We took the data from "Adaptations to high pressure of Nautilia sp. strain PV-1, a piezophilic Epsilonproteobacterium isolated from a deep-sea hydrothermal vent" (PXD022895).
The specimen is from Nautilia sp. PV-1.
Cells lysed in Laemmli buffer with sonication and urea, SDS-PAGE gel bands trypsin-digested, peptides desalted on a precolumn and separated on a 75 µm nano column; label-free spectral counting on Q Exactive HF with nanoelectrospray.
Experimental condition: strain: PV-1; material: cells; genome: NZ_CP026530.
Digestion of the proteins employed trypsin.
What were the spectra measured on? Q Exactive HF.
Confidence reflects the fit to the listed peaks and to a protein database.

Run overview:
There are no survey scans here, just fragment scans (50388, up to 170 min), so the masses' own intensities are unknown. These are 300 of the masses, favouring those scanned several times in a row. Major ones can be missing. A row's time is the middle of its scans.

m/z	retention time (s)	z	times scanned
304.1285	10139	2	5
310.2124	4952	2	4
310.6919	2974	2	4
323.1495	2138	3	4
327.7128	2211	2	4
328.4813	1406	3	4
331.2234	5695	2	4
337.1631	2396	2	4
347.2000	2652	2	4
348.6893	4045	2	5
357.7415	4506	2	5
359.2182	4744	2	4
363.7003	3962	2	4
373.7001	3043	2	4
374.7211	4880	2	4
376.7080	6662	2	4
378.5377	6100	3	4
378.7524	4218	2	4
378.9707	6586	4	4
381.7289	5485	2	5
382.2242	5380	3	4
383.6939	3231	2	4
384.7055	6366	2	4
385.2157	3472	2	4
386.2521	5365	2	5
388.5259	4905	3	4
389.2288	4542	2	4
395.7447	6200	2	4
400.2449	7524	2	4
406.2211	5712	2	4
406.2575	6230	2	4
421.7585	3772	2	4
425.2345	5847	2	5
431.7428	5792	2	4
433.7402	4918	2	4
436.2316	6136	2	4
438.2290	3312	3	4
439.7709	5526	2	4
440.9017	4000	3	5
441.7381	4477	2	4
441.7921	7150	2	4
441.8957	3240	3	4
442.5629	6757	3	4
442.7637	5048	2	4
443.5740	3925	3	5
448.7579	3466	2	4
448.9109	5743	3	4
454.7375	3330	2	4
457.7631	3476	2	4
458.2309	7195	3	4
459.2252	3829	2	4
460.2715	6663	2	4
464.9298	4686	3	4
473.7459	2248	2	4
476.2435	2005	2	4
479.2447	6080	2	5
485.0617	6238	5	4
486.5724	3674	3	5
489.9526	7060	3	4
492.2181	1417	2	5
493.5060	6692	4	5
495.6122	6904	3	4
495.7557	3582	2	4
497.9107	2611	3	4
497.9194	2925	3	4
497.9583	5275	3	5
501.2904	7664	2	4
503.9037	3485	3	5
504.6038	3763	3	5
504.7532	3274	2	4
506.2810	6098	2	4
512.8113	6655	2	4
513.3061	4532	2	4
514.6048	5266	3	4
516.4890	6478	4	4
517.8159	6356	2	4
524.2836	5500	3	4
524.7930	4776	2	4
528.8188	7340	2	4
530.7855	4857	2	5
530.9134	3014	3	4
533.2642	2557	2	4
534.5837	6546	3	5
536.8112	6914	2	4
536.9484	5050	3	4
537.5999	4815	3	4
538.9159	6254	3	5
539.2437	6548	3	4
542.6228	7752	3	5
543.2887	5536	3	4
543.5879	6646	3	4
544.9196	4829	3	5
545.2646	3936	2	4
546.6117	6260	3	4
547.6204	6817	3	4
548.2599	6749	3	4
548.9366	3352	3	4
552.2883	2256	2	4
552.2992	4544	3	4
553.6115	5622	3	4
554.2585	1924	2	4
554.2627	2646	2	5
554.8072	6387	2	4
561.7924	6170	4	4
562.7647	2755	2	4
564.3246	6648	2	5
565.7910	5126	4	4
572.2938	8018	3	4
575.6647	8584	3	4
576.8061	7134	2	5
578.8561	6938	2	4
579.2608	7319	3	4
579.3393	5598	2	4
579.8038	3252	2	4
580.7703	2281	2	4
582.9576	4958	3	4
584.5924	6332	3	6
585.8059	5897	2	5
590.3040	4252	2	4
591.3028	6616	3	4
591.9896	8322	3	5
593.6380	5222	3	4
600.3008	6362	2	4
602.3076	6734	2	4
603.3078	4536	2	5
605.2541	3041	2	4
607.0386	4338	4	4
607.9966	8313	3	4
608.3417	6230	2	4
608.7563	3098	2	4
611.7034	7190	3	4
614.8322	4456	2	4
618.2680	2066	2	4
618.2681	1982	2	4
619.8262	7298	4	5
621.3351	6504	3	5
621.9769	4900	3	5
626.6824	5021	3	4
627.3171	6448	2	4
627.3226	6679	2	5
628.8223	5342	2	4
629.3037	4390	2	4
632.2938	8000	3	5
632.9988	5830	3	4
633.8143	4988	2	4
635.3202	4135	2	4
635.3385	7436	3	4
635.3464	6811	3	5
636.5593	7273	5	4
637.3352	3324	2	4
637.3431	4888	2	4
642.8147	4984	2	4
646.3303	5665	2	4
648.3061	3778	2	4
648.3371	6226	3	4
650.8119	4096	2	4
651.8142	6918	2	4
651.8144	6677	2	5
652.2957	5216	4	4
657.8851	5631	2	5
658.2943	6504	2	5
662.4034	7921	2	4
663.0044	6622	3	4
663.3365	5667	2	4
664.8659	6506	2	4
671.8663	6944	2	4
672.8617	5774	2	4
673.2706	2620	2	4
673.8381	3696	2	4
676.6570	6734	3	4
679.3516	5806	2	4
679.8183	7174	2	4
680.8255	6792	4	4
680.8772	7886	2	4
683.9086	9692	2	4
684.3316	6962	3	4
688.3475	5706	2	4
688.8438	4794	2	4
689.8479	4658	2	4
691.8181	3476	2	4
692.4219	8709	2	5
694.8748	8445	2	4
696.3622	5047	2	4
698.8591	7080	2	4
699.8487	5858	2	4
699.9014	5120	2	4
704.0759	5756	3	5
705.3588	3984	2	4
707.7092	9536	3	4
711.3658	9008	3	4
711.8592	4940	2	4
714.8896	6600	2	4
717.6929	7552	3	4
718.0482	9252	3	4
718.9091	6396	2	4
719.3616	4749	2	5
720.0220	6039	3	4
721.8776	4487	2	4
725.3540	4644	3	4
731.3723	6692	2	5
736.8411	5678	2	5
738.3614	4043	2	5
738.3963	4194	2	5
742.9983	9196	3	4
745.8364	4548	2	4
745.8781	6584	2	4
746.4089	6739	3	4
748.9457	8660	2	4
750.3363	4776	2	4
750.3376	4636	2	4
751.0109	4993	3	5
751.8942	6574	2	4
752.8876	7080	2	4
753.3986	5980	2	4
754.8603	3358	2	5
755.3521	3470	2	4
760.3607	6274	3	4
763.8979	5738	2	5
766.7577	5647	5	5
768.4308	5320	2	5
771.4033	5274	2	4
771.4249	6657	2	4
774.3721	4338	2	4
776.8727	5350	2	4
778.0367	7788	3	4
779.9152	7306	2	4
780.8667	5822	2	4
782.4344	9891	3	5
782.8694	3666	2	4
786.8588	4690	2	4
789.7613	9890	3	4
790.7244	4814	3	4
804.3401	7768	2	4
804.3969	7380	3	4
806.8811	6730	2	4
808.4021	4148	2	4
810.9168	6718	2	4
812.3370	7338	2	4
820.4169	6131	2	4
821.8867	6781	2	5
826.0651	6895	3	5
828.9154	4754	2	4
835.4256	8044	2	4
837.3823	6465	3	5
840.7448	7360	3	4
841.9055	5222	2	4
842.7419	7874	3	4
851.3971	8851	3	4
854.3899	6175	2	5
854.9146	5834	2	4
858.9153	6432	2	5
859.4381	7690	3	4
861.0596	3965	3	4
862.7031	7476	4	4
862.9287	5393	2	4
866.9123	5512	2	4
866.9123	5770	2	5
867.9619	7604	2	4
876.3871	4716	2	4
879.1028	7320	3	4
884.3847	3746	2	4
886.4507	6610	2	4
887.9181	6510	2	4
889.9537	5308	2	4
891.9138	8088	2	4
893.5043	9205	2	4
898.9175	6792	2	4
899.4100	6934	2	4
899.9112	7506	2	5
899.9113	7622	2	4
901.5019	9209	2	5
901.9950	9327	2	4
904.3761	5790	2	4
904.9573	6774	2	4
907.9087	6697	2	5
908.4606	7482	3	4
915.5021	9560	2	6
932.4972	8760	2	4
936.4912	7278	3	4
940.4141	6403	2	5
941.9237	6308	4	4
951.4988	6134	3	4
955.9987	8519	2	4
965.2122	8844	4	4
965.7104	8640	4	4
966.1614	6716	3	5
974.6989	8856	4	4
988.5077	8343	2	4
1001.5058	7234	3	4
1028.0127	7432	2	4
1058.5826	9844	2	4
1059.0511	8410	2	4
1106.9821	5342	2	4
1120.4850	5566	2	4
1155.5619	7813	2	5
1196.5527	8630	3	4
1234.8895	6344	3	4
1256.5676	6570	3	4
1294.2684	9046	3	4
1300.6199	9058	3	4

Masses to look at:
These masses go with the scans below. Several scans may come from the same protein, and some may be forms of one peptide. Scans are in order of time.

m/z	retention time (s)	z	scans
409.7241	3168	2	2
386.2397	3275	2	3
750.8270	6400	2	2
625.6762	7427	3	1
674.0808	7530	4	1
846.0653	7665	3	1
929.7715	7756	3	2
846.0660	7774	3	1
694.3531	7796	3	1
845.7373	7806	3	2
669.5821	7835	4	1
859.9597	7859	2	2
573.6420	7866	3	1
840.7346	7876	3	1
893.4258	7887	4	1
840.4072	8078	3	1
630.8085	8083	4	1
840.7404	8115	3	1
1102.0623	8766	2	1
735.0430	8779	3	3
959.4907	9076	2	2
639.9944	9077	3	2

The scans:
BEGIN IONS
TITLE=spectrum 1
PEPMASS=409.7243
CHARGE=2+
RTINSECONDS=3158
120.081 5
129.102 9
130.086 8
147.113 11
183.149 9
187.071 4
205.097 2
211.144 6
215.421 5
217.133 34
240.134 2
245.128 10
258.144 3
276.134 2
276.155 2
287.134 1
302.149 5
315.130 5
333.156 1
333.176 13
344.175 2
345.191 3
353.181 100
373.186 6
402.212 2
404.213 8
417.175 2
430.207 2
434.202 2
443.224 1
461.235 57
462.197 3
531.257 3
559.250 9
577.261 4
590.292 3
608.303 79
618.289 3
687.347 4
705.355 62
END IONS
Proposed sequence: IPFGAGEK
Estimated confidence: very high, 99%
Source protein: Glutamine synthetase (glnA, B9L8G1, Nautilia profundicola)
Peak assignments:
  147.11 y1
  276.16 y2
  333.18 y3
  404.21 y4
  461.24 y5
  608.30 y6
  705.36 y7
  353.18 y7++
  211.14 b2
  129.10 y1-H2O
  130.09 y1-NH3
  258.14 y2-H2O
  443.22 y5-H2O
  590.29 y6-H2O
  687.35 y7-H2O
  344.18 y7-H2O++
  183.15 a2
  187.07 internal GE
  205.10 internal FG
  217.13 internal PF-CO
  245.13 internal PF
  276.13 internal FGA
  302.15 internal PFG
  315.13 internal GAGE
  333.16 internal FGAG
  373.19 internal PFGA
  430.21 internal PFGAG
  559.25 internal PFGAGE
  120.08 F immonium

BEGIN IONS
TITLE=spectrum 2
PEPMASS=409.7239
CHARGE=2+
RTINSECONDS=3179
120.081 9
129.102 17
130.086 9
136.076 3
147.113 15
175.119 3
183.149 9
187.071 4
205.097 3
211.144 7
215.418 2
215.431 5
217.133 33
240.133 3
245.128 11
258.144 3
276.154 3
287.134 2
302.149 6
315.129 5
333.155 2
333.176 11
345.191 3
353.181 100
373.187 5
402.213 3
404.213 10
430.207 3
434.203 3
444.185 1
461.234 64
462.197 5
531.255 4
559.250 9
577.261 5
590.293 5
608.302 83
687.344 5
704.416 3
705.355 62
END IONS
Same precursor as scan 1 and at about the same time. The peaks in common include that scan's y1, y2, y3, y4, y5, y6, y7 and y7++.
Proposed sequence: IPFGAGEK
Estimated confidence: very high, 99%
Source protein: Glutamine synthetase (glnA, B9L8G1, Nautilia profundicola)
Peak assignments:
  147.11 y1
  276.15 y2
  333.18 y3
  404.21 y4
  461.23 y5
  608.30 y6
  705.36 y7
  353.18 y7++
  211.14 b2
  129.10 y1-H2O
  130.09 y1-NH3
  258.14 y2-H2O
  590.29 y6-H2O
  687.34 y7-H2O
  183.15 a2
  187.07 internal GE
  205.10 internal FG
  217.13 internal PF-CO
  245.13 internal PF
  302.15 internal PFG
  315.13 internal GAGE
  333.16 internal FGAG
  373.19 internal PFGA
  430.21 internal PFGAG
  559.25 internal PFGAGE
  120.08 F immonium

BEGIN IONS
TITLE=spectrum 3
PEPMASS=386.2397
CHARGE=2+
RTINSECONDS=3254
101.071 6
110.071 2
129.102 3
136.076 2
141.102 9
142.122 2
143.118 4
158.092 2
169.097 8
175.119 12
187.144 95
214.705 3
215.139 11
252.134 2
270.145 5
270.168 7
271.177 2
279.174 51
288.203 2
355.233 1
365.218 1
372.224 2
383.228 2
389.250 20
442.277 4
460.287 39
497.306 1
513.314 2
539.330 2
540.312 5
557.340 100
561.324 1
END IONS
Proposed sequence: TLPATLR
Estimated confidence: very high, 99%
Source protein: Glutamine synthetase (glnA, B9L8G1, Nautilia profundicola)
Peak assignments:
  175.12 y1
  288.20 y2
  389.25 y3
  460.29 y4
  557.34 y5
  279.17 y5++
  215.14 b2
  383.23 b4
  158.09 y1-NH3
  271.18 y2-NH3
  372.22 y3-NH3
  442.28 y4-H2O
  539.33 y5-H2O
  540.31 y5-NH3
  270.17 y5-H2O++
  365.22 b4-H2O
  187.14 a2
  355.23 a4
  141.10 internal PA-CO
  169.10 internal PA
  252.13 internal PAT-H2O
  270.15 internal PAT

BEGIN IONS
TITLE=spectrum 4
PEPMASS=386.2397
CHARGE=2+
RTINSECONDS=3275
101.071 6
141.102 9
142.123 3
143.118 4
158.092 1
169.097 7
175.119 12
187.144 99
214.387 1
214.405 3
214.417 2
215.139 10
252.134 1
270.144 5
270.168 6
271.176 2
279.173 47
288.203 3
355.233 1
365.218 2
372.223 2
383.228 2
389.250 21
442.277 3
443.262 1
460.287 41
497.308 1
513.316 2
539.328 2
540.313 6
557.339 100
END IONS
Same precursor as scan 3 and at about the same time. Shared peaks include scan 3's b2, b4, y1, y2, y3, y4, y5 and y5++.
Proposed sequence: TLPATLR
Estimated confidence: very high, 99%
Source protein: Glutamine synthetase (glnA, B9L8G1, Nautilia profundicola)
Peak assignments:
  175.12 y1
  288.20 y2
  389.25 y3
  460.29 y4
  557.34 y5
  279.17 y5++
  215.14 b2
  383.23 b4
  158.09 y1-NH3
  271.18 y2-NH3
  372.22 y3-NH3
  442.28 y4-H2O
  443.26 y4-NH3
  539.33 y5-H2O
  540.31 y5-NH3
  270.17 y5-H2O++
  365.22 b4-H2O
  187.14 a2
  355.23 a4
  141.10 internal PA-CO
  169.10 internal PA
  252.13 internal PAT-H2O
  270.14 internal PAT

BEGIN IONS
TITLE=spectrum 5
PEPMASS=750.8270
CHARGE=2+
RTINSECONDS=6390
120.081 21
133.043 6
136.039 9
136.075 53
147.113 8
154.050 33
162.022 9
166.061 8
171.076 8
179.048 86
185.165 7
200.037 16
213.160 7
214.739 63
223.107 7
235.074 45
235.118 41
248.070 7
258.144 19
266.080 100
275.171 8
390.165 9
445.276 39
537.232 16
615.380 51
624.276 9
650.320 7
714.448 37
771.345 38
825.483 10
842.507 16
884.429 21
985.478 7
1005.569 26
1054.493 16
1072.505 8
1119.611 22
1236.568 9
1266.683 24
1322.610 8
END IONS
Proposed sequence: PHPYEFITSYSC[Carbamidomethyl]
Estimated confidence: very high, 99%
Source protein: Glutamine synthetase (glnA, B9L8G1, Nautilia profundicola)
Peak assignments:
  179.05 y1
  266.08 y2
  235.12 b2
  624.28 b5
  771.35 b6
  884.43 b7
  985.48 b8
  1072.51 b9
  1322.61 b11
  248.07 y2-H2O
  1054.49 b9-H2O
  390.17 internal PYE
  537.23 internal PYEF
  650.32 internal PYEFI
  120.08 F immonium
  133.04 C(cam) immonium
  136.08 Y immonium

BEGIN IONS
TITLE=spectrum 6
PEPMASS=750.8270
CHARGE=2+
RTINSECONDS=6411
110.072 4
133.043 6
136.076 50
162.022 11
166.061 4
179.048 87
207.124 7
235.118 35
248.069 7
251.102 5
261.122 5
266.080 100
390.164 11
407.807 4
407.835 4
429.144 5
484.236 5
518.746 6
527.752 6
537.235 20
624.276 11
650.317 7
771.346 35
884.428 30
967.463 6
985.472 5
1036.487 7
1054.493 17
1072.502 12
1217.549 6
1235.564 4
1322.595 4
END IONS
The same precursor as scan 5 and at about the same time. Shared peaks include scan 5's b5, b6, b7, b8, b9, b11, y1 and y2.
Proposed sequence: PHPYEFITSYSC[Carbamidomethyl]
Estimated confidence: very high, 99%
Source protein: Glutamine synthetase (glnA, B9L8G1, Nautilia profundicola)
Peak assignments:
  179.05 y1
  266.08 y2
  429.14 y3
  235.12 b2
  624.28 b5
  771.35 b6
  884.43 b7
  985.47 b8
  1072.50 b9
  1235.56 b10
  1322.60 b11
  248.07 y2-H2O
  967.46 b8-H2O
  484.24 b8-H2O++
  1054.49 b9-H2O
  527.75 b9-H2O++
  1217.55 b10-H2O
  207.12 a2
  251.10 internal SY
  261.12 internal PY
  390.16 internal PYE
  537.24 internal PYEF
  650.32 internal PYEFI
  110.07 H immonium
  133.04 C(cam) immonium
  136.08 Y immonium

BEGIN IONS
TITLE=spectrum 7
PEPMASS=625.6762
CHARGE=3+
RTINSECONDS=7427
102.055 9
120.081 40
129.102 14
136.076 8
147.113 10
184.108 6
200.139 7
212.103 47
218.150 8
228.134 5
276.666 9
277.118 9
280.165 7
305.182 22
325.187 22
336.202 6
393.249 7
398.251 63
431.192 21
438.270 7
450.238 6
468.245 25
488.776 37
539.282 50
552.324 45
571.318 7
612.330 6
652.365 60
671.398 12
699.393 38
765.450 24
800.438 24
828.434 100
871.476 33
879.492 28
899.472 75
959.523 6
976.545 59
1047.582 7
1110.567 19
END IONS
Proposed sequence: RLQPGFEAPNILAYSAK
Estimated confidence: very high, 99%
Source protein: Glutamine synthetase (glnA, B9L8G1, Nautilia profundicola)
Peak assignments:
  147.11 y1
  218.15 y2
  305.18 y3
  468.25 y4
  539.28 y5
  652.37 y6
  765.45 y7
  879.49 y8
  976.55 y9
  488.78 y9++
  1047.58 y10
  398.25 b3
  552.32 b5
  276.67 b5++
  699.39 b6
  828.43 b7
  899.47 b8
  450.24 b8++
  1110.57 b10
  612.33 b11++
  129.10 y1-H2O
  200.14 y2-H2O
  959.52 y9-NH3
  671.40 a6
  800.44 a7
  871.48 a8
  184.11 internal PN-CO
  212.10 internal PN
  228.13 internal NI
  277.12 internal FE
  325.19 internal PNI
  431.19 internal PGFE
  438.27 internal PNIL
  102.06 E immonium
  120.08 F immonium
  136.08 Y immonium

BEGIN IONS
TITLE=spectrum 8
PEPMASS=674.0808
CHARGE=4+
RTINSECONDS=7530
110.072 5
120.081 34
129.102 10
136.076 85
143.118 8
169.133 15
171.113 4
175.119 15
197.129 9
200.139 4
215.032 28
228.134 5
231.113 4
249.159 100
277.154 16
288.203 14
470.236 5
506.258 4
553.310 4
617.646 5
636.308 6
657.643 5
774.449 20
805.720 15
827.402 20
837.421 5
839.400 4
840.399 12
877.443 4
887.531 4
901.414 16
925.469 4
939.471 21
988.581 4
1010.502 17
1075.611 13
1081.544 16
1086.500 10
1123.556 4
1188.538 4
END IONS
Proposed sequence: YIAGVFAHADAVAAFTNASM[Oxidation]NSYKR via the M+2 peak
Estimated confidence: moderate, 80%
Source protein: Glutamine synthetase (glnA, B9L8G1, Nautilia profundicola), if the peptide is right
Peak assignments:
  175.12 y1
  553.31 y4
  901.41 y7
  1086.50 y9
  805.72 y23+++
  277.15 b2
  939.47 b19++
  837.42 y7-CH4SO
  249.16 a2
  143.12 internal AV-CO
  171.11 internal AV
  228.13 internal AGV
  110.07 H immonium
  120.08 F immonium
  136.08 Y immonium

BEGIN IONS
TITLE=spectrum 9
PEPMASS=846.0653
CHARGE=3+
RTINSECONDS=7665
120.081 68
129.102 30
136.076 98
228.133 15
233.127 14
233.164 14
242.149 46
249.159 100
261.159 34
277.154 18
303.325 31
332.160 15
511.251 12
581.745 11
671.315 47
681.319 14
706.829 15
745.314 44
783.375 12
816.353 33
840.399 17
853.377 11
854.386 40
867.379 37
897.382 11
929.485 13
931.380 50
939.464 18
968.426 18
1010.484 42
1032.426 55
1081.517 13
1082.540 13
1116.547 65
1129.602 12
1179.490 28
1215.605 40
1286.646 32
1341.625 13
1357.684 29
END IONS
Proposed sequence: YIAGVFAHADAVAAFTN[Deamidated]ASM[Oxidation]NSYK
Estimated confidence: high, 90%
Source protein: Glutamine synthetase (glnA, B9L8G1, Nautilia profundicola)
Peak assignments:
  511.25 y4
  745.31 y6
  816.35 y7
  931.38 y8
  1032.43 y9
  1179.49 y10
  277.15 b2
  1116.55 b11
  1215.61 b12
  1286.65 b13
  1357.68 b14
  129.10 y1-H2O
  681.32 y6-CH4SO
  867.38 y8-CH4SO
  968.43 y9-CH4SO
  581.75 y10-NH3++
  249.16 a2
  228.13 internal AGV
  242.15 internal IAG
  120.08 F immonium
  136.08 Y immonium

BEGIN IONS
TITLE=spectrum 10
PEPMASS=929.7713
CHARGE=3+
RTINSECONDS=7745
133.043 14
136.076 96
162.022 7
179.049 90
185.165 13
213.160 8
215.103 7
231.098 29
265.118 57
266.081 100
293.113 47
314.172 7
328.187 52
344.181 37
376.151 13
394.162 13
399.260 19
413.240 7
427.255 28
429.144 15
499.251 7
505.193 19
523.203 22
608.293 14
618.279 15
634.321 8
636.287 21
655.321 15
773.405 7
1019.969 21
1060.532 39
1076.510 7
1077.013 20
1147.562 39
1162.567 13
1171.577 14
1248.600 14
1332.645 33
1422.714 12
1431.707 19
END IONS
Compared with scan 6, the neutral mass is about 1286.65 Da heavier. The peaks in common include that scan's y1, y2 and y3.
Proposed sequence: YETEIIPVEGRPHPYEFITSYSC[Carbamidomethyl]
Estimated confidence: high, 90%
Source protein: Glutamine synthetase (glnA, B9L8G1, Nautilia profundicola)
Peak assignments:
  179.05 y1
  266.08 y2
  429.14 y3
  1019.97 y17++
  1076.51 y18++
  293.11 b2
  394.16 b3
  523.20 b4
  636.29 b5
  376.15 b3-H2O
  505.19 b4-H2O
  618.28 b5-H2O
  1171.58 b20-NH3++
  265.12 a2
  608.29 a5
  231.10 internal ET
  344.18 internal TEI
  133.04 C(cam) immonium
  136.08 Y immonium
Likely co-fragmented peptide: IVDVVNASPETVDQLMK (2+), giving b2 213.16, b3 328.19, b4 427.26, y5 634.32, y9 1060.53, y10 1147.56, y12 1332.65, y13 1431.71

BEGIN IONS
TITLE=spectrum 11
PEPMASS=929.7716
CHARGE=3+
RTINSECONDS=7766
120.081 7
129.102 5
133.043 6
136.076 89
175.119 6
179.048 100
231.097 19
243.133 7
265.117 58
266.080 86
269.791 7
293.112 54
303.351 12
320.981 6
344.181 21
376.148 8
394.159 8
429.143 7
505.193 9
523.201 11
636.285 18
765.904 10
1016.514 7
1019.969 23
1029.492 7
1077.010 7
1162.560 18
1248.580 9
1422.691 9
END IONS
Same precursor as scan 10 and at about the same time. The peaks in common include scan 10's b2, b3, b4, b5, y1, y2, y3 and y17++.
Proposed sequence: YETEIIPVEGRPHPYEFITSYSC[Carbamidomethyl]
Estimated confidence: high, 90%
Source protein: Glutamine synthetase (glnA, B9L8G1, Nautilia profundicola)
Peak assignments:
  179.05 y1
  266.08 y2
  429.14 y3
  1019.97 y17++
  293.11 b2
  394.16 b3
  523.20 b4
  636.29 b5
  1029.49 b17++
  376.15 b3-H2O
  505.19 b4-H2O
  265.12 a2
  231.10 internal ET
  243.13 internal EI
  344.18 internal TEI
  120.08 F immonium
  133.04 C(cam) immonium
  136.08 Y immonium

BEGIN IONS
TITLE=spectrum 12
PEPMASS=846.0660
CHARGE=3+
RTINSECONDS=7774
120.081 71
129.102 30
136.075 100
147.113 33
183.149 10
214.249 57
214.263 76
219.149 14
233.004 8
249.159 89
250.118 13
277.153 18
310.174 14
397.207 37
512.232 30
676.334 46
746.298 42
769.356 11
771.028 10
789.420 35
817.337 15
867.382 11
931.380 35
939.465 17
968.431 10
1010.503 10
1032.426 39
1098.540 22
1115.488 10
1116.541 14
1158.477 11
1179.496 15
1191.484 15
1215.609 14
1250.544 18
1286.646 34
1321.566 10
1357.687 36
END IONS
The same precursor as scan 9, but 2 min later. A modification may sit on another residue here, which would move the fragments between the two sites. Shared peaks include that scan's b2, b11, b12, b13, b14, y8, y9 and y10.
Proposed sequence: YIAGVFAHADAVAAFTNASM[Oxidation]N[Deamidated]SYK
Estimated confidence: very high, 98%
Source protein: Glutamine synthetase (glnA, B9L8G1, Nautilia profundicola)
Peak assignments:
  147.11 y1
  310.17 y2
  397.21 y3
  512.23 y4
  746.30 y6
  817.34 y7
  931.38 y8
  1032.43 y9
  1179.50 y10
  1250.54 y11
  1321.57 y12
  277.15 b2
  1116.54 b11
  1215.61 b12
  1286.65 b13
  1357.69 b14
  939.47 b19++
  129.10 y1-H2O
  867.38 y8-CH4SO
  968.43 y9-CH4SO
  1115.49 y10-CH4SO
  1098.54 b11-H2O
  249.16 a2
  120.08 F immonium
  136.08 Y immonium

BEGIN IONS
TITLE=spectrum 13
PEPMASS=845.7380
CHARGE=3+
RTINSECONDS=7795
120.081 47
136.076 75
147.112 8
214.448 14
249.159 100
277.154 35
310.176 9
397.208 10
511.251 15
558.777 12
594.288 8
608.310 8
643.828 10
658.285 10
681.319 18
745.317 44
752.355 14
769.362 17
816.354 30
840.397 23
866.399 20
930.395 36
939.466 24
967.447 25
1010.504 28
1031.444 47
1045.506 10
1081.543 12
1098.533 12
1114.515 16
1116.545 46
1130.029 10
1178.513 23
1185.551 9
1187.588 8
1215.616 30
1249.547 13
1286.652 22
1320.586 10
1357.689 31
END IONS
Relative to scan 9, this peptide measures about 0.98 Da lighter. The peaks in common include that scan's b2, b11, b12, b13, b14, y4, y6 and y7. Shifted by that mass: that scan's y8 to 930.40, y9 to 1031.44, y10 to 1178.51.
Proposed sequence: YIAGVFAHADAVAAFTNASM[Oxidation]NSYK
Estimated confidence: very high, 99%
Source protein: Glutamine synthetase (glnA, B9L8G1, Nautilia profundicola)
Peak assignments:
  147.11 y1
  310.18 y2
  397.21 y3
  511.25 y4
  658.29 y5
  745.32 y6
  816.35 y7
  930.40 y8
  1031.44 y9
  1178.51 y10
  1249.55 y11
  1320.59 y12
  1130.03 y22++
  277.15 b2
  1045.51 b10
  1116.55 b11
  558.78 b11++
  1215.62 b12
  608.31 b12++
  1286.65 b13
  643.83 b13++
  1357.69 b14
  939.47 b19++
  594.29 y5-CH4SO
  681.32 y6-CH4SO
  752.36 y7-CH4SO
  866.40 y8-CH4SO
  967.45 y9-CH4SO
  1114.52 y10-CH4SO
  1185.55 y11-CH4SO
  1098.53 b11-H2O
  249.16 a2
  120.08 F immonium
  136.08 Y immonium

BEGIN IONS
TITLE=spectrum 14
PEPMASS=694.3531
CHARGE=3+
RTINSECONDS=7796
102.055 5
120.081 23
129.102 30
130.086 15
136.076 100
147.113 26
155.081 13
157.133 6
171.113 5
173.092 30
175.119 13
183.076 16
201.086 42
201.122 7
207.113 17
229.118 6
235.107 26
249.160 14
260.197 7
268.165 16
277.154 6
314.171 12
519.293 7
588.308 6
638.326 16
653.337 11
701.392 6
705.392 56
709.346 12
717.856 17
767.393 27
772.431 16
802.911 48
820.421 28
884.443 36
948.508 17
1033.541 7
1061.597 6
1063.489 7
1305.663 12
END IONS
Proposed sequence: EAIYAVEDELKDPNSFLK
Estimated confidence: very high, 99%
Source protein: Glutamine synthetase (glnA, B9L8G1, Nautilia profundicola)
Peak assignments:
  147.11 y1
  260.20 y2
  705.39 y6
  820.42 y7
  948.51 y8
  1061.60 y9
  1305.66 y11
  653.34 y11++
  717.86 y12++
  767.39 y13++
  802.91 y14++
  884.44 y15++
  201.09 b2
  314.17 b3
  129.10 y1-H2O
  130.09 y1-NH3
  709.35 y12-NH3++
  183.08 b2-H2O
  102.06 a1
  173.09 a2
  171.11 internal AV
  201.12 internal VE-CO
  207.11 internal YA-CO
  229.12 internal VE
  235.11 internal YA
  249.16 internal IY-CO
  277.15 internal IY
  120.08 F immonium
  136.08 Y immonium

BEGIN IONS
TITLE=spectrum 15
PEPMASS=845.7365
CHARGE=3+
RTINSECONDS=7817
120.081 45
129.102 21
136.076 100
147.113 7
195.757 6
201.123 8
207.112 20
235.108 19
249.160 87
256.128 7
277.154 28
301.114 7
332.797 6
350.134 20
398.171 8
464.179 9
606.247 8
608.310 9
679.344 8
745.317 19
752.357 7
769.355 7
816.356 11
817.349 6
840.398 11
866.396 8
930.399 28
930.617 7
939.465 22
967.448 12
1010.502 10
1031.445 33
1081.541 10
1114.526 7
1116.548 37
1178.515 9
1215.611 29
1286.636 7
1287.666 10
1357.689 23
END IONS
The same precursor as scan 13 and at about the same time. Shared peaks include scan 13's b14, b19++, y1, y6, y7, y8, y9 and y10.
Proposed sequence: YIAGVFAHADAVAAFTNASM[Oxidation]NSYK
Estimated confidence: very high, 99%
Source protein: Glutamine synthetase (glnA, B9L8G1, Nautilia profundicola)
Peak assignments:
  147.11 y1
  256.13 y4++
  745.32 y6
  816.36 y7
  930.40 y8
  1031.45 y9
  1178.52 y10
  277.15 b2
  1116.55 b11
  1215.61 b12
  608.31 b12++
  1357.69 b14
  679.34 b14++
  939.47 b19++
  129.10 y1-H2O
  752.36 y7-CH4SO
  866.40 y8-CH4SO
  967.45 y9-CH4SO
  249.16 a2
  120.08 F immonium
  136.08 Y immonium

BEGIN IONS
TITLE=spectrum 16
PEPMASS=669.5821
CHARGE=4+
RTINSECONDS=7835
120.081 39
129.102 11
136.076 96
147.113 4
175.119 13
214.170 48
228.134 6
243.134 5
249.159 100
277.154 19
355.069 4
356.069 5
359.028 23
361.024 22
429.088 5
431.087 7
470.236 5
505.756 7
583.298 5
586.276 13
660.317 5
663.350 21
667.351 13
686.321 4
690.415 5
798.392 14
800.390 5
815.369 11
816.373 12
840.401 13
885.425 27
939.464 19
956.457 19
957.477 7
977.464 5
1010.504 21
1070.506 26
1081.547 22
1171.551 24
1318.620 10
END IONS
Against scan 13, this peptide measures about 140.11 Da heavier. Recurring here: that scan's b2 and b19++. Shifted by that mass: scan 13's y5 to 798.39 (y6 here), y6 to 885.43 (y7 here), y7 to 956.46 (y8 here), y8 to 1070.51 (y9 here), y9 to 1171.55 (y10 here).
Proposed sequence: YIAGVFAHADAVAAFTNASMNSYKR
Estimated confidence: high, 90%
Source protein: Glutamine synthetase (glnA, B9L8G1, Nautilia profundicola)
Peak assignments:
  175.12 y1
  667.35 y5
  798.39 y6
  885.43 y7
  956.46 y8
  1070.51 y9
  1171.55 y10
  586.28 y10++
  1318.62 y11
  977.46 y18++
  800.39 y23+++
  277.15 b2
  939.46 b19++
  686.32 y12-H2O++
  249.16 a2
  228.13 internal AGV
  120.08 F immonium
  136.08 Y immonium

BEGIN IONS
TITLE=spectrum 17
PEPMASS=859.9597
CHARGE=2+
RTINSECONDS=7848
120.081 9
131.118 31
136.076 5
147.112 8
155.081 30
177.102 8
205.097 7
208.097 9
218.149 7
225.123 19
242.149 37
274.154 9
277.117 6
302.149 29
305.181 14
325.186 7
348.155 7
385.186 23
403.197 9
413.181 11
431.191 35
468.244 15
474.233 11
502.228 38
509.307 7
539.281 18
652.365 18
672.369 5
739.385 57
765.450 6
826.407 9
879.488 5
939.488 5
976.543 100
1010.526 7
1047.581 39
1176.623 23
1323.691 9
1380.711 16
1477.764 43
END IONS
Compared with scan 7, the neutral mass is about 156.10 Da lighter. The peaks in common include that scan's y3, y4, y5, y6, y7, y8, y9 and y10. Shifted by that mass: that scan's b3 to 242.15 (b2 here).
Proposed sequence: LQPGFEAPNILAYSAK
Estimated confidence: very high, 99%
Source protein: Glutamine synthetase (glnA, B9L8G1, Nautilia profundicola)
Peak assignments:
  147.11 y1
  218.15 y2
  305.18 y3
  468.24 y4
  539.28 y5
  652.37 y6
  765.45 y7
  879.49 y8
  976.54 y9
  1047.58 y10
  1176.62 y11
  1323.69 y12
  1380.71 y13
  1477.76 y14
  739.39 y14++
  242.15 b2
  225.12 b2-NH3
  155.08 internal PG
  177.10 internal GF-CO
  205.10 internal GF
  277.12 internal FE
  302.15 internal PGF
  325.19 internal PNI
  348.16 internal FEA
  431.19 internal PGFE
  502.23 internal PGFEA
  509.31 internal PNILA
  672.37 internal PNILAY
  120.08 F immonium
  136.08 Y immonium

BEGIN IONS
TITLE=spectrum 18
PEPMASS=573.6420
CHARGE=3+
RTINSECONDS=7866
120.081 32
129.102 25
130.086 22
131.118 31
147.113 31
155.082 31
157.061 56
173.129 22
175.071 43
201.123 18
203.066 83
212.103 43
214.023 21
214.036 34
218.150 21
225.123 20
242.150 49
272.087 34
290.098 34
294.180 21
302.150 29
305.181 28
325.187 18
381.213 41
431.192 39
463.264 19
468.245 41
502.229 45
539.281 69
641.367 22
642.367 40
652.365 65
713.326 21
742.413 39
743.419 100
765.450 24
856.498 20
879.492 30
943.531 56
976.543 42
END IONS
Same neutral mass as scan 17, at another charge and at about the same time. Recurring here: that scan's y2, y3, y4, y5, y6, y7, y8 and y9.
Proposed sequence: LQPGFEAPNILAYSAK
Estimated confidence: very high, 99%
Source protein: Glutamine synthetase (glnA, B9L8G1, Nautilia profundicola)
Peak assignments:
  147.11 y1
  218.15 y2
  305.18 y3
  468.25 y4
  539.28 y5
  652.37 y6
  765.45 y7
  879.49 y8
  976.54 y9
  242.15 b2
  129.10 y1-H2O
  130.09 y1-NH3
  201.12 y2-NH3
  225.12 b2-NH3
  302.15 internal PGF
  325.19 internal PNI
  431.19 internal PGFE
  502.23 internal PGFEA
  120.08 F immonium

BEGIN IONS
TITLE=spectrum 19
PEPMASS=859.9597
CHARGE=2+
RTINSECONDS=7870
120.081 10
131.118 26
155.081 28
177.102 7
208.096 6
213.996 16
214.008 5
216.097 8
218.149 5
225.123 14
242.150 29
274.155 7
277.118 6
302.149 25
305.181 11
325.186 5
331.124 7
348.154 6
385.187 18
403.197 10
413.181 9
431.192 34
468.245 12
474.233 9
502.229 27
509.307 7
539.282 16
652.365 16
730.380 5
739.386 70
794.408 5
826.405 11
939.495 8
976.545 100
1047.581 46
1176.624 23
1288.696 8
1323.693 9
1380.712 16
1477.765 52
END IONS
The same precursor as scan 17 and at about the same time. Shared peaks include that scan's y6, y9, y10, y11, y12, y13, y14 and y14++.
Proposed sequence: LQPGFEAPNILAYSAK
Estimated confidence: very high, 99%
Source protein: Glutamine synthetase (glnA, B9L8G1, Nautilia profundicola)
Peak assignments:
  218.15 y2
  305.18 y3
  468.25 y4
  539.28 y5
  652.37 y6
  976.55 y9
  1047.58 y10
  1176.62 y11
  1323.69 y12
  1380.71 y13
  1477.77 y14
  739.39 y14++
  242.15 b2
  730.38 y14-H2O++
  794.41 y15-H2O++
  225.12 b2-NH3
  155.08 internal PG
  277.12 internal FE
  302.15 internal PGF
  325.19 internal PNI
  348.15 internal FEA
  431.19 internal PGFE
  502.23 internal PGFEA
  509.31 internal PNILA
  120.08 F immonium

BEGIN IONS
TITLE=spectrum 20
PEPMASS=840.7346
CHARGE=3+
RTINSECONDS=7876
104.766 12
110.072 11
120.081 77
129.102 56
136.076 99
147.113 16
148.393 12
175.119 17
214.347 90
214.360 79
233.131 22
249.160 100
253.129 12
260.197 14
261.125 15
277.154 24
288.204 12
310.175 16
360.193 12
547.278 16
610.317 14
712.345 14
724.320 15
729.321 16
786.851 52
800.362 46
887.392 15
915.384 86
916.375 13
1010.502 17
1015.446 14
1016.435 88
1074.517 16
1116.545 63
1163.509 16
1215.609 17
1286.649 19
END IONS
Compared with scan 9, this peptide measures about 15.99 Da lighter. Shared peaks include scan 9's b2, b11, b12 and b13. Moved by the same mass: that scan's y6 to 729.32, y7 to 800.36, y8 to 915.38, y9 to 1016.44, y10 to 1163.51.
Proposed sequence: YIAGVFAHADAVAAFTN[Deamidated]ASMNSYK
Estimated confidence: high, 90%
Source protein: Glutamine synthetase (glnA, B9L8G1, Nautilia profundicola)
Peak assignments:
  147.11 y1
  310.18 y2
  729.32 y6
  800.36 y7
  915.38 y8
  1016.44 y9
  1163.51 y10
  277.15 b2
  1116.55 b11
  1215.61 b12
  1286.65 b13
  129.10 y1-H2O
  786.85 y15-H2O++
  249.16 a2
  110.07 H immonium
  120.08 F immonium
  136.08 Y immonium

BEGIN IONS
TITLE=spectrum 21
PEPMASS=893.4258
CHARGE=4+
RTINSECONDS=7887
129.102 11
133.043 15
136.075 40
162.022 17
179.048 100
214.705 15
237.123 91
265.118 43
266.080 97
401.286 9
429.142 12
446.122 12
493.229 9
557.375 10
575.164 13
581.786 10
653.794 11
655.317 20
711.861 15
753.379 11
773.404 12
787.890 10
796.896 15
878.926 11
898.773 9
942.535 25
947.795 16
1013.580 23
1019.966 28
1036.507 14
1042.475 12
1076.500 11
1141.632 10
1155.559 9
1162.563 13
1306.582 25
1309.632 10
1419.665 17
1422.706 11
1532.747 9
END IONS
Compared with scan 11, this peptide measures about 783.38 Da heavier. Recurring here: scan 11's y1, y2, y3 and y17++. Shifted by that mass: that scan's b2 to 1076.50 (b8 here), b4 to 1306.58 (b10 here), b5 to 1419.67 (b11 here).
Proposed sequence: TYIDYKYETEIIPVEGRPHPYEFITSYSC[Carbamidomethyl]
Estimated confidence: high, 90%
Source protein: Glutamine synthetase (glnA, B9L8G1, Nautilia profundicola)
Peak assignments:
  179.05 y1
  266.08 y2
  429.14 y3
  1019.97 y17++
  265.12 b2
  493.23 b4
  1076.50 b8
  1306.58 b10
  653.79 b10++
  1419.67 b11
  1532.75 b12
  898.77 b22+++
  947.80 b23+++
  237.12 a2
  133.04 C(cam) immonium
  136.08 Y immonium

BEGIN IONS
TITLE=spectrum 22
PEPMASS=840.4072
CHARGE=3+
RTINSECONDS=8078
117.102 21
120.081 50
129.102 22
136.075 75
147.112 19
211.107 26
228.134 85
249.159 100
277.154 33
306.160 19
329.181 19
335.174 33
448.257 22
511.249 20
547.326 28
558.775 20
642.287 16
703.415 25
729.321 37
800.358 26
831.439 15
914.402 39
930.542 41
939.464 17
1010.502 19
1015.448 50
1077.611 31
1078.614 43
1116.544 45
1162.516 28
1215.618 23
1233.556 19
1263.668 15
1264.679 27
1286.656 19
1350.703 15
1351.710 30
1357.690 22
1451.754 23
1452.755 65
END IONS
Against scan 20, the neutral mass is about 0.98 Da lighter. The peaks in common include scan 20's b2, b11, b12, b13, y1, y6 and y7. Shifted by that mass: scan 20's y8 to 914.40, y9 to 1015.45, y10 to 1162.52.
Proposed sequence: YIAGVFAHADAVAAFTNASMNSYK
Estimated confidence: very high, 99%
Source protein: Glutamine synthetase (glnA, B9L8G1, Nautilia profundicola)
Peak assignments:
  147.11 y1
  511.25 y4
  642.29 y5
  729.32 y6
  800.36 y7
  914.40 y8
  1015.45 y9
  1162.52 y10
  1233.56 y11
  277.15 b2
  1116.54 b11
  558.78 b11++
  1215.62 b12
  1286.66 b13
  1357.69 b14
  939.46 b19++
  129.10 y1-H2O
  249.16 a2
  228.13 internal AGV
  120.08 F immonium
  136.08 Y immonium

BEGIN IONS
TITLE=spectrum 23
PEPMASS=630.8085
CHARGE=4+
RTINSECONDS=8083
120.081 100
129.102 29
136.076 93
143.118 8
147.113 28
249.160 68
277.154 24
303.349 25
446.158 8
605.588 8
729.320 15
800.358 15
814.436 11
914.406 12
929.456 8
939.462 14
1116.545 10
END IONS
Proposed sequence: YIAGVFAHADAVAAFTNASMNSYK via the M+1 peak
Estimated confidence: high, 90%
Source protein: Glutamine synthetase (glnA, B9L8G1, Nautilia profundicola)
Peak assignments:
  147.11 y1
  729.32 y6
  800.36 y7
  914.41 y8
  277.15 b2
  1116.55 b11
  939.46 b19++
  129.10 y1-H2O
  249.16 a2
  120.08 F immonium
  136.08 Y immonium

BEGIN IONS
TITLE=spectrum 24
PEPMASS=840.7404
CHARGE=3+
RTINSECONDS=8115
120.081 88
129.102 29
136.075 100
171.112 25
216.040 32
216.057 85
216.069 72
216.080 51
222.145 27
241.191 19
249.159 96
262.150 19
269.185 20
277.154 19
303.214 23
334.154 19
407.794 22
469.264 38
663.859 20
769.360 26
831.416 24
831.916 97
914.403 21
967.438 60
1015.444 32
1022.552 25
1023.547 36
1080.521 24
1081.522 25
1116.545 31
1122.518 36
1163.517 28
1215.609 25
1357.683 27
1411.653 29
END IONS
Proposed sequence: YIAGVFAHADAVAAFTNASMNSYK via the M+1 peak
Estimated confidence: high, 90%
Source protein: Glutamine synthetase (glnA, B9L8G1, Nautilia profundicola)
Peak assignments:
  914.40 y8
  1015.44 y9
  277.15 b2
  1116.55 b11
  1215.61 b12
  1357.68 b14
  129.10 y1-H2O
  249.16 a2
  120.08 F immonium
  136.08 Y immonium

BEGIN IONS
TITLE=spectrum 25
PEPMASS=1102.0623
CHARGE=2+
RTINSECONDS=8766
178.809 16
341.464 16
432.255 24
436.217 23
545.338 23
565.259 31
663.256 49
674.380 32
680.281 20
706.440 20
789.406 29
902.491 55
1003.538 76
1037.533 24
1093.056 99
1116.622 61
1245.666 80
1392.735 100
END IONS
Proposed sequence: EPLNEDLFELTLDEIKER
Estimated confidence: very high, 99%
Source protein: Glutamine synthetase (glnA, B9L8G1, Nautilia profundicola)
Peak assignments:
  432.26 y3
  545.34 y4
  674.38 y5
  789.41 y6
  902.49 y7
  1003.54 y8
  1116.62 y9
  1245.67 y10
  1392.74 y11
  1037.53 y17++
  436.22 b4-H2O
  565.26 b5-H2O
  680.28 b6-H2O
  1093.06 precursor-H2O++

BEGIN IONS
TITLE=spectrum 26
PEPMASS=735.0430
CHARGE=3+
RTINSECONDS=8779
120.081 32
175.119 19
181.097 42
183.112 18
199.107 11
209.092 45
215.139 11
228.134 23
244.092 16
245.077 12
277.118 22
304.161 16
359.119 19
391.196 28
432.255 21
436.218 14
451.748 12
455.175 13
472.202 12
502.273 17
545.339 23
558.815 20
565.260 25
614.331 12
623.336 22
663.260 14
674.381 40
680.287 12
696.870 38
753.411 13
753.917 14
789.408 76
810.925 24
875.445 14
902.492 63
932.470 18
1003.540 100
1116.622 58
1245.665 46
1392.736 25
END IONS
The same neutral mass as scan 25, at another charge and at about the same time. Shared peaks include scan 25's y4, y5, y6, y7, y8, y9, y10 and y11.
Proposed sequence: EPLNEDLFELTLDEIKER
Estimated confidence: very high, 99%
Source protein: Glutamine synthetase (glnA, B9L8G1, Nautilia profundicola)
Peak assignments:
  175.12 y1
  304.16 y2
  432.26 y3
  545.34 y4
  674.38 y5
  789.41 y6
  902.49 y7
  451.75 y7++
  1003.54 y8
  502.27 y8++
  1116.62 y9
  558.82 y9++
  1245.67 y10
  623.34 y10++
  1392.74 y11
  696.87 y11++
  753.41 y12++
  810.93 y13++
  875.45 y14++
  932.47 y15++
  614.33 y10-H2O++
  209.09 b2-H2O
  436.22 b4-H2O
  565.26 b5-H2O
  680.29 b6-H2O
  199.11 a2
  215.14 internal LT
  228.13 internal LN
  244.09 internal NE
  245.08 internal ED
  277.12 internal FE
  359.12 internal NED
  472.20 internal LNED
  120.08 F immonium
  753.92 y12++ M+1

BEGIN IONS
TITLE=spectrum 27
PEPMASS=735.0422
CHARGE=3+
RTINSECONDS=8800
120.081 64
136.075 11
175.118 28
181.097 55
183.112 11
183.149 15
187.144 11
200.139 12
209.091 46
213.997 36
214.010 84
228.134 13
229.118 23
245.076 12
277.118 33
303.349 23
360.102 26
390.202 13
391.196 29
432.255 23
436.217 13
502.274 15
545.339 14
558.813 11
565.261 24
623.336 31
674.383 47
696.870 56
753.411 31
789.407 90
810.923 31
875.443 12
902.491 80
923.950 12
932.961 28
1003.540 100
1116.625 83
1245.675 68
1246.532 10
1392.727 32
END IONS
The same precursor as scan 26 and at about the same time. Shared peaks include that scan's y9++, y10, y10++, y11, y11++, y12++, y13++ and y14++.
Proposed sequence: EPLNEDLFELTLDEIKER
Estimated confidence: very high, 99%
Source protein: Glutamine synthetase (glnA, B9L8G1, Nautilia profundicola)
Peak assignments:
  175.12 y1
  432.26 y3
  545.34 y4
  674.38 y5
  789.41 y6
  902.49 y7
  1003.54 y8
  502.27 y8++
  1116.63 y9
  558.81 y9++
  1245.68 y10
  623.34 y10++
  1392.73 y11
  696.87 y11++
  753.41 y12++
  810.92 y13++
  875.44 y14++
  923.95 y15-NH3++
  209.09 b2-H2O
  436.22 b4-H2O
  565.26 b5-H2O
  200.14 internal LN-CO
  228.13 internal LN
  229.12 internal DL
  245.08 internal ED
  277.12 internal FE
  390.20 internal LFE
  120.08 F immonium

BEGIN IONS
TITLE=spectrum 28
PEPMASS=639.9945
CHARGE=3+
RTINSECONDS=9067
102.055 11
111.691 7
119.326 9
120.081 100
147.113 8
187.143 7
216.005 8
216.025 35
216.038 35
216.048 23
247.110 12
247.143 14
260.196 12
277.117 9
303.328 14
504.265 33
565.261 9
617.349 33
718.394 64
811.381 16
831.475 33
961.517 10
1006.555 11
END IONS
Against scan 27, the neutral mass is about 285.14 Da lighter. Moved by the same mass: scan 27's y3 to 147.11 (y1 here), y4 to 260.20 (y2 here), y6 to 504.27 (y4 here), y7 to 617.35 (y5 here), y8 to 718.39 (y6 here).
Proposed sequence: EPLNEDLFELTLDEIK
Estimated confidence: high, 90%
Source protein: Glutamine synthetase (glnA, B9L8G1, Nautilia profundicola)
Peak assignments:
  147.11 y1
  260.20 y2
  504.27 y4
  617.35 y5
  718.39 y6
  831.48 y7
  811.38 b7
  565.26 b5-H2O
  102.06 a1
  277.12 internal FE
  120.08 F immonium

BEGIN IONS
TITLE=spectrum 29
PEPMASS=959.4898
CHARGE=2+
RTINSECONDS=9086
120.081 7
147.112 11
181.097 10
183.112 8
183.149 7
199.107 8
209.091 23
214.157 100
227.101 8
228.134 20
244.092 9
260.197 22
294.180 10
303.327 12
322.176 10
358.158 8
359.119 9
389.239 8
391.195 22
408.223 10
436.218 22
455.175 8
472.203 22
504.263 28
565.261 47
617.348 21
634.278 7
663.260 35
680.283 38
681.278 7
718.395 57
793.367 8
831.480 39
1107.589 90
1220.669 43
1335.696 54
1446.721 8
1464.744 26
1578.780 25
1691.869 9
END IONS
The same neutral mass as scan 28, at another charge and at about the same time. Recurring here: that scan's y1, y2, y4, y5, y6 and y7.
Proposed sequence: EPLNEDLFELTLDEIK
Estimated confidence: very high, 99%
Source protein: Glutamine synthetase (glnA, B9L8G1, Nautilia profundicola)
Peak assignments:
  147.11 y1
  260.20 y2
  389.24 y3
  504.26 y4
  617.35 y5
  718.40 y6
  831.48 y7
  1107.59 y9
  1220.67 y10
  1335.70 y11
  1464.74 y12
  1578.78 y13
  1691.87 y14
  227.10 b2
  1446.72 y12-H2O
  209.09 b2-H2O
  322.18 b3-H2O
  436.22 b4-H2O
  565.26 b5-H2O
  680.28 b6-H2O
  681.28 b6-NH3
  793.37 b7-H2O
  199.11 a2
  228.13 internal LN
  244.09 internal NE
  358.16 internal EDL
  359.12 internal NED
  472.20 internal LNED
  120.08 F immonium

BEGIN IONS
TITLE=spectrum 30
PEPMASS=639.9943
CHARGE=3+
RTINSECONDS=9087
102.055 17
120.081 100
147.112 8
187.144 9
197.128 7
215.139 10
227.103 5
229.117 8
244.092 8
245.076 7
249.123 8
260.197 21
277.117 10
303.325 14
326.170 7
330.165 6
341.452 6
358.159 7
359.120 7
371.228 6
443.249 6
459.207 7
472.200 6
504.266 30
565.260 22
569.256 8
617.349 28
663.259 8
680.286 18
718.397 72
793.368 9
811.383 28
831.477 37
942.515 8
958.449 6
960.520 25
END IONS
Same precursor as scan 28 and at about the same time. Shared peaks include that scan's b7, y1, y2, y4, y5, y6 and y7.
Proposed sequence: EPLNEDLFELTLDEIK
Estimated confidence: very high, 99%
Source protein: Glutamine synthetase (glnA, B9L8G1, Nautilia profundicola)
Peak assignments:
  147.11 y1
  260.20 y2
  504.27 y4
  617.35 y5
  718.40 y6
  831.48 y7
  960.52 y8
  227.10 b2
  811.38 b7
  958.45 b8
  371.23 y3-H2O
  942.52 y8-H2O
  565.26 b5-H2O
  680.29 b6-H2O
  793.37 b7-H2O
  102.06 a1
  187.14 internal LT-CO
  197.13 internal LT-H2O
  215.14 internal LT
  229.12 internal DL
  244.09 internal NE
  245.08 internal ED
  249.12 internal FE-CO
  277.12 internal FE
  330.17 internal TLD
  358.16 internal EDL
  359.12 internal NED
  443.25 internal LTLD
  459.21 internal TLDE
  472.20 internal LNED
  569.26 internal PLNED
  120.08 F immonium

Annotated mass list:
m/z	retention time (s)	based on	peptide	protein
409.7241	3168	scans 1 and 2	IPFGAGEK	glnA
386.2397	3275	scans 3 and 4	TLPATLR	glnA
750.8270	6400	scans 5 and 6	PHPYEFITSYSC[Carbamidomethyl]	glnA
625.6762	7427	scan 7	RLQPGFEAPNILAYSAK	glnA
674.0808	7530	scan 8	YIAGVFAHADAVAAFTNASM[Oxidation]NSYKR via the M+2 peak (uncertain)	glnA, if the peptide is right
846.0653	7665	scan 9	YIAGVFAHADAVAAFTN[Deamidated]ASM[Oxidation]NSYK	glnA
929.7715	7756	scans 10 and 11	YETEIIPVEGRPHPYEFITSYSC[Carbamidomethyl]	glnA
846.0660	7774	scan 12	YIAGVFAHADAVAAFTNASM[Oxidation]N[Deamidated]SYK	glnA
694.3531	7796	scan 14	EAIYAVEDELKDPNSFLK	glnA
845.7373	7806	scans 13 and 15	YIAGVFAHADAVAAFTNASM[Oxidation]NSYK	glnA
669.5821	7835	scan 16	YIAGVFAHADAVAAFTNASMNSYKR	glnA
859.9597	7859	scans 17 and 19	LQPGFEAPNILAYSAK	glnA
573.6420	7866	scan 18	LQPGFEAPNILAYSAK	glnA
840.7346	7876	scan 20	YIAGVFAHADAVAAFTN[Deamidated]ASMNSYK	glnA
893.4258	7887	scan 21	TYIDYKYETEIIPVEGRPHPYEFITSYSC[Carbamidomethyl]	glnA
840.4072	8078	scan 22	YIAGVFAHADAVAAFTNASMNSYK	glnA
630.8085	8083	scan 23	YIAGVFAHADAVAAFTNASMNSYK via the M+1 peak	glnA
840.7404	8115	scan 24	YIAGVFAHADAVAAFTNASMNSYK via the M+1 peak	glnA
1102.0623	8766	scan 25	EPLNEDLFELTLDEIKER	glnA
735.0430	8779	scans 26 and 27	EPLNEDLFELTLDEIKER	glnA
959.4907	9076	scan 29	EPLNEDLFELTLDEIK	glnA
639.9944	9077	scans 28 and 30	EPLNEDLFELTLDEIK	glnA

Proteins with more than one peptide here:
- Scans 1, 2, 3, 4, 5, 6, 7, 9, 10, 11, 12, 13, 14, 15, 16, 17, 18, 19, 20, 21, 22, 23, 24, 25, 26, 27, 28, 29 and 30: 12 peptides of Glutamine synthetase (glnA, B9L8G1, Nautilia profundicola). These scans cover residues 300-340, 348-355, 397-414, 418-442 and 452-480 of its 480 residues. Scan 8 may belong here too.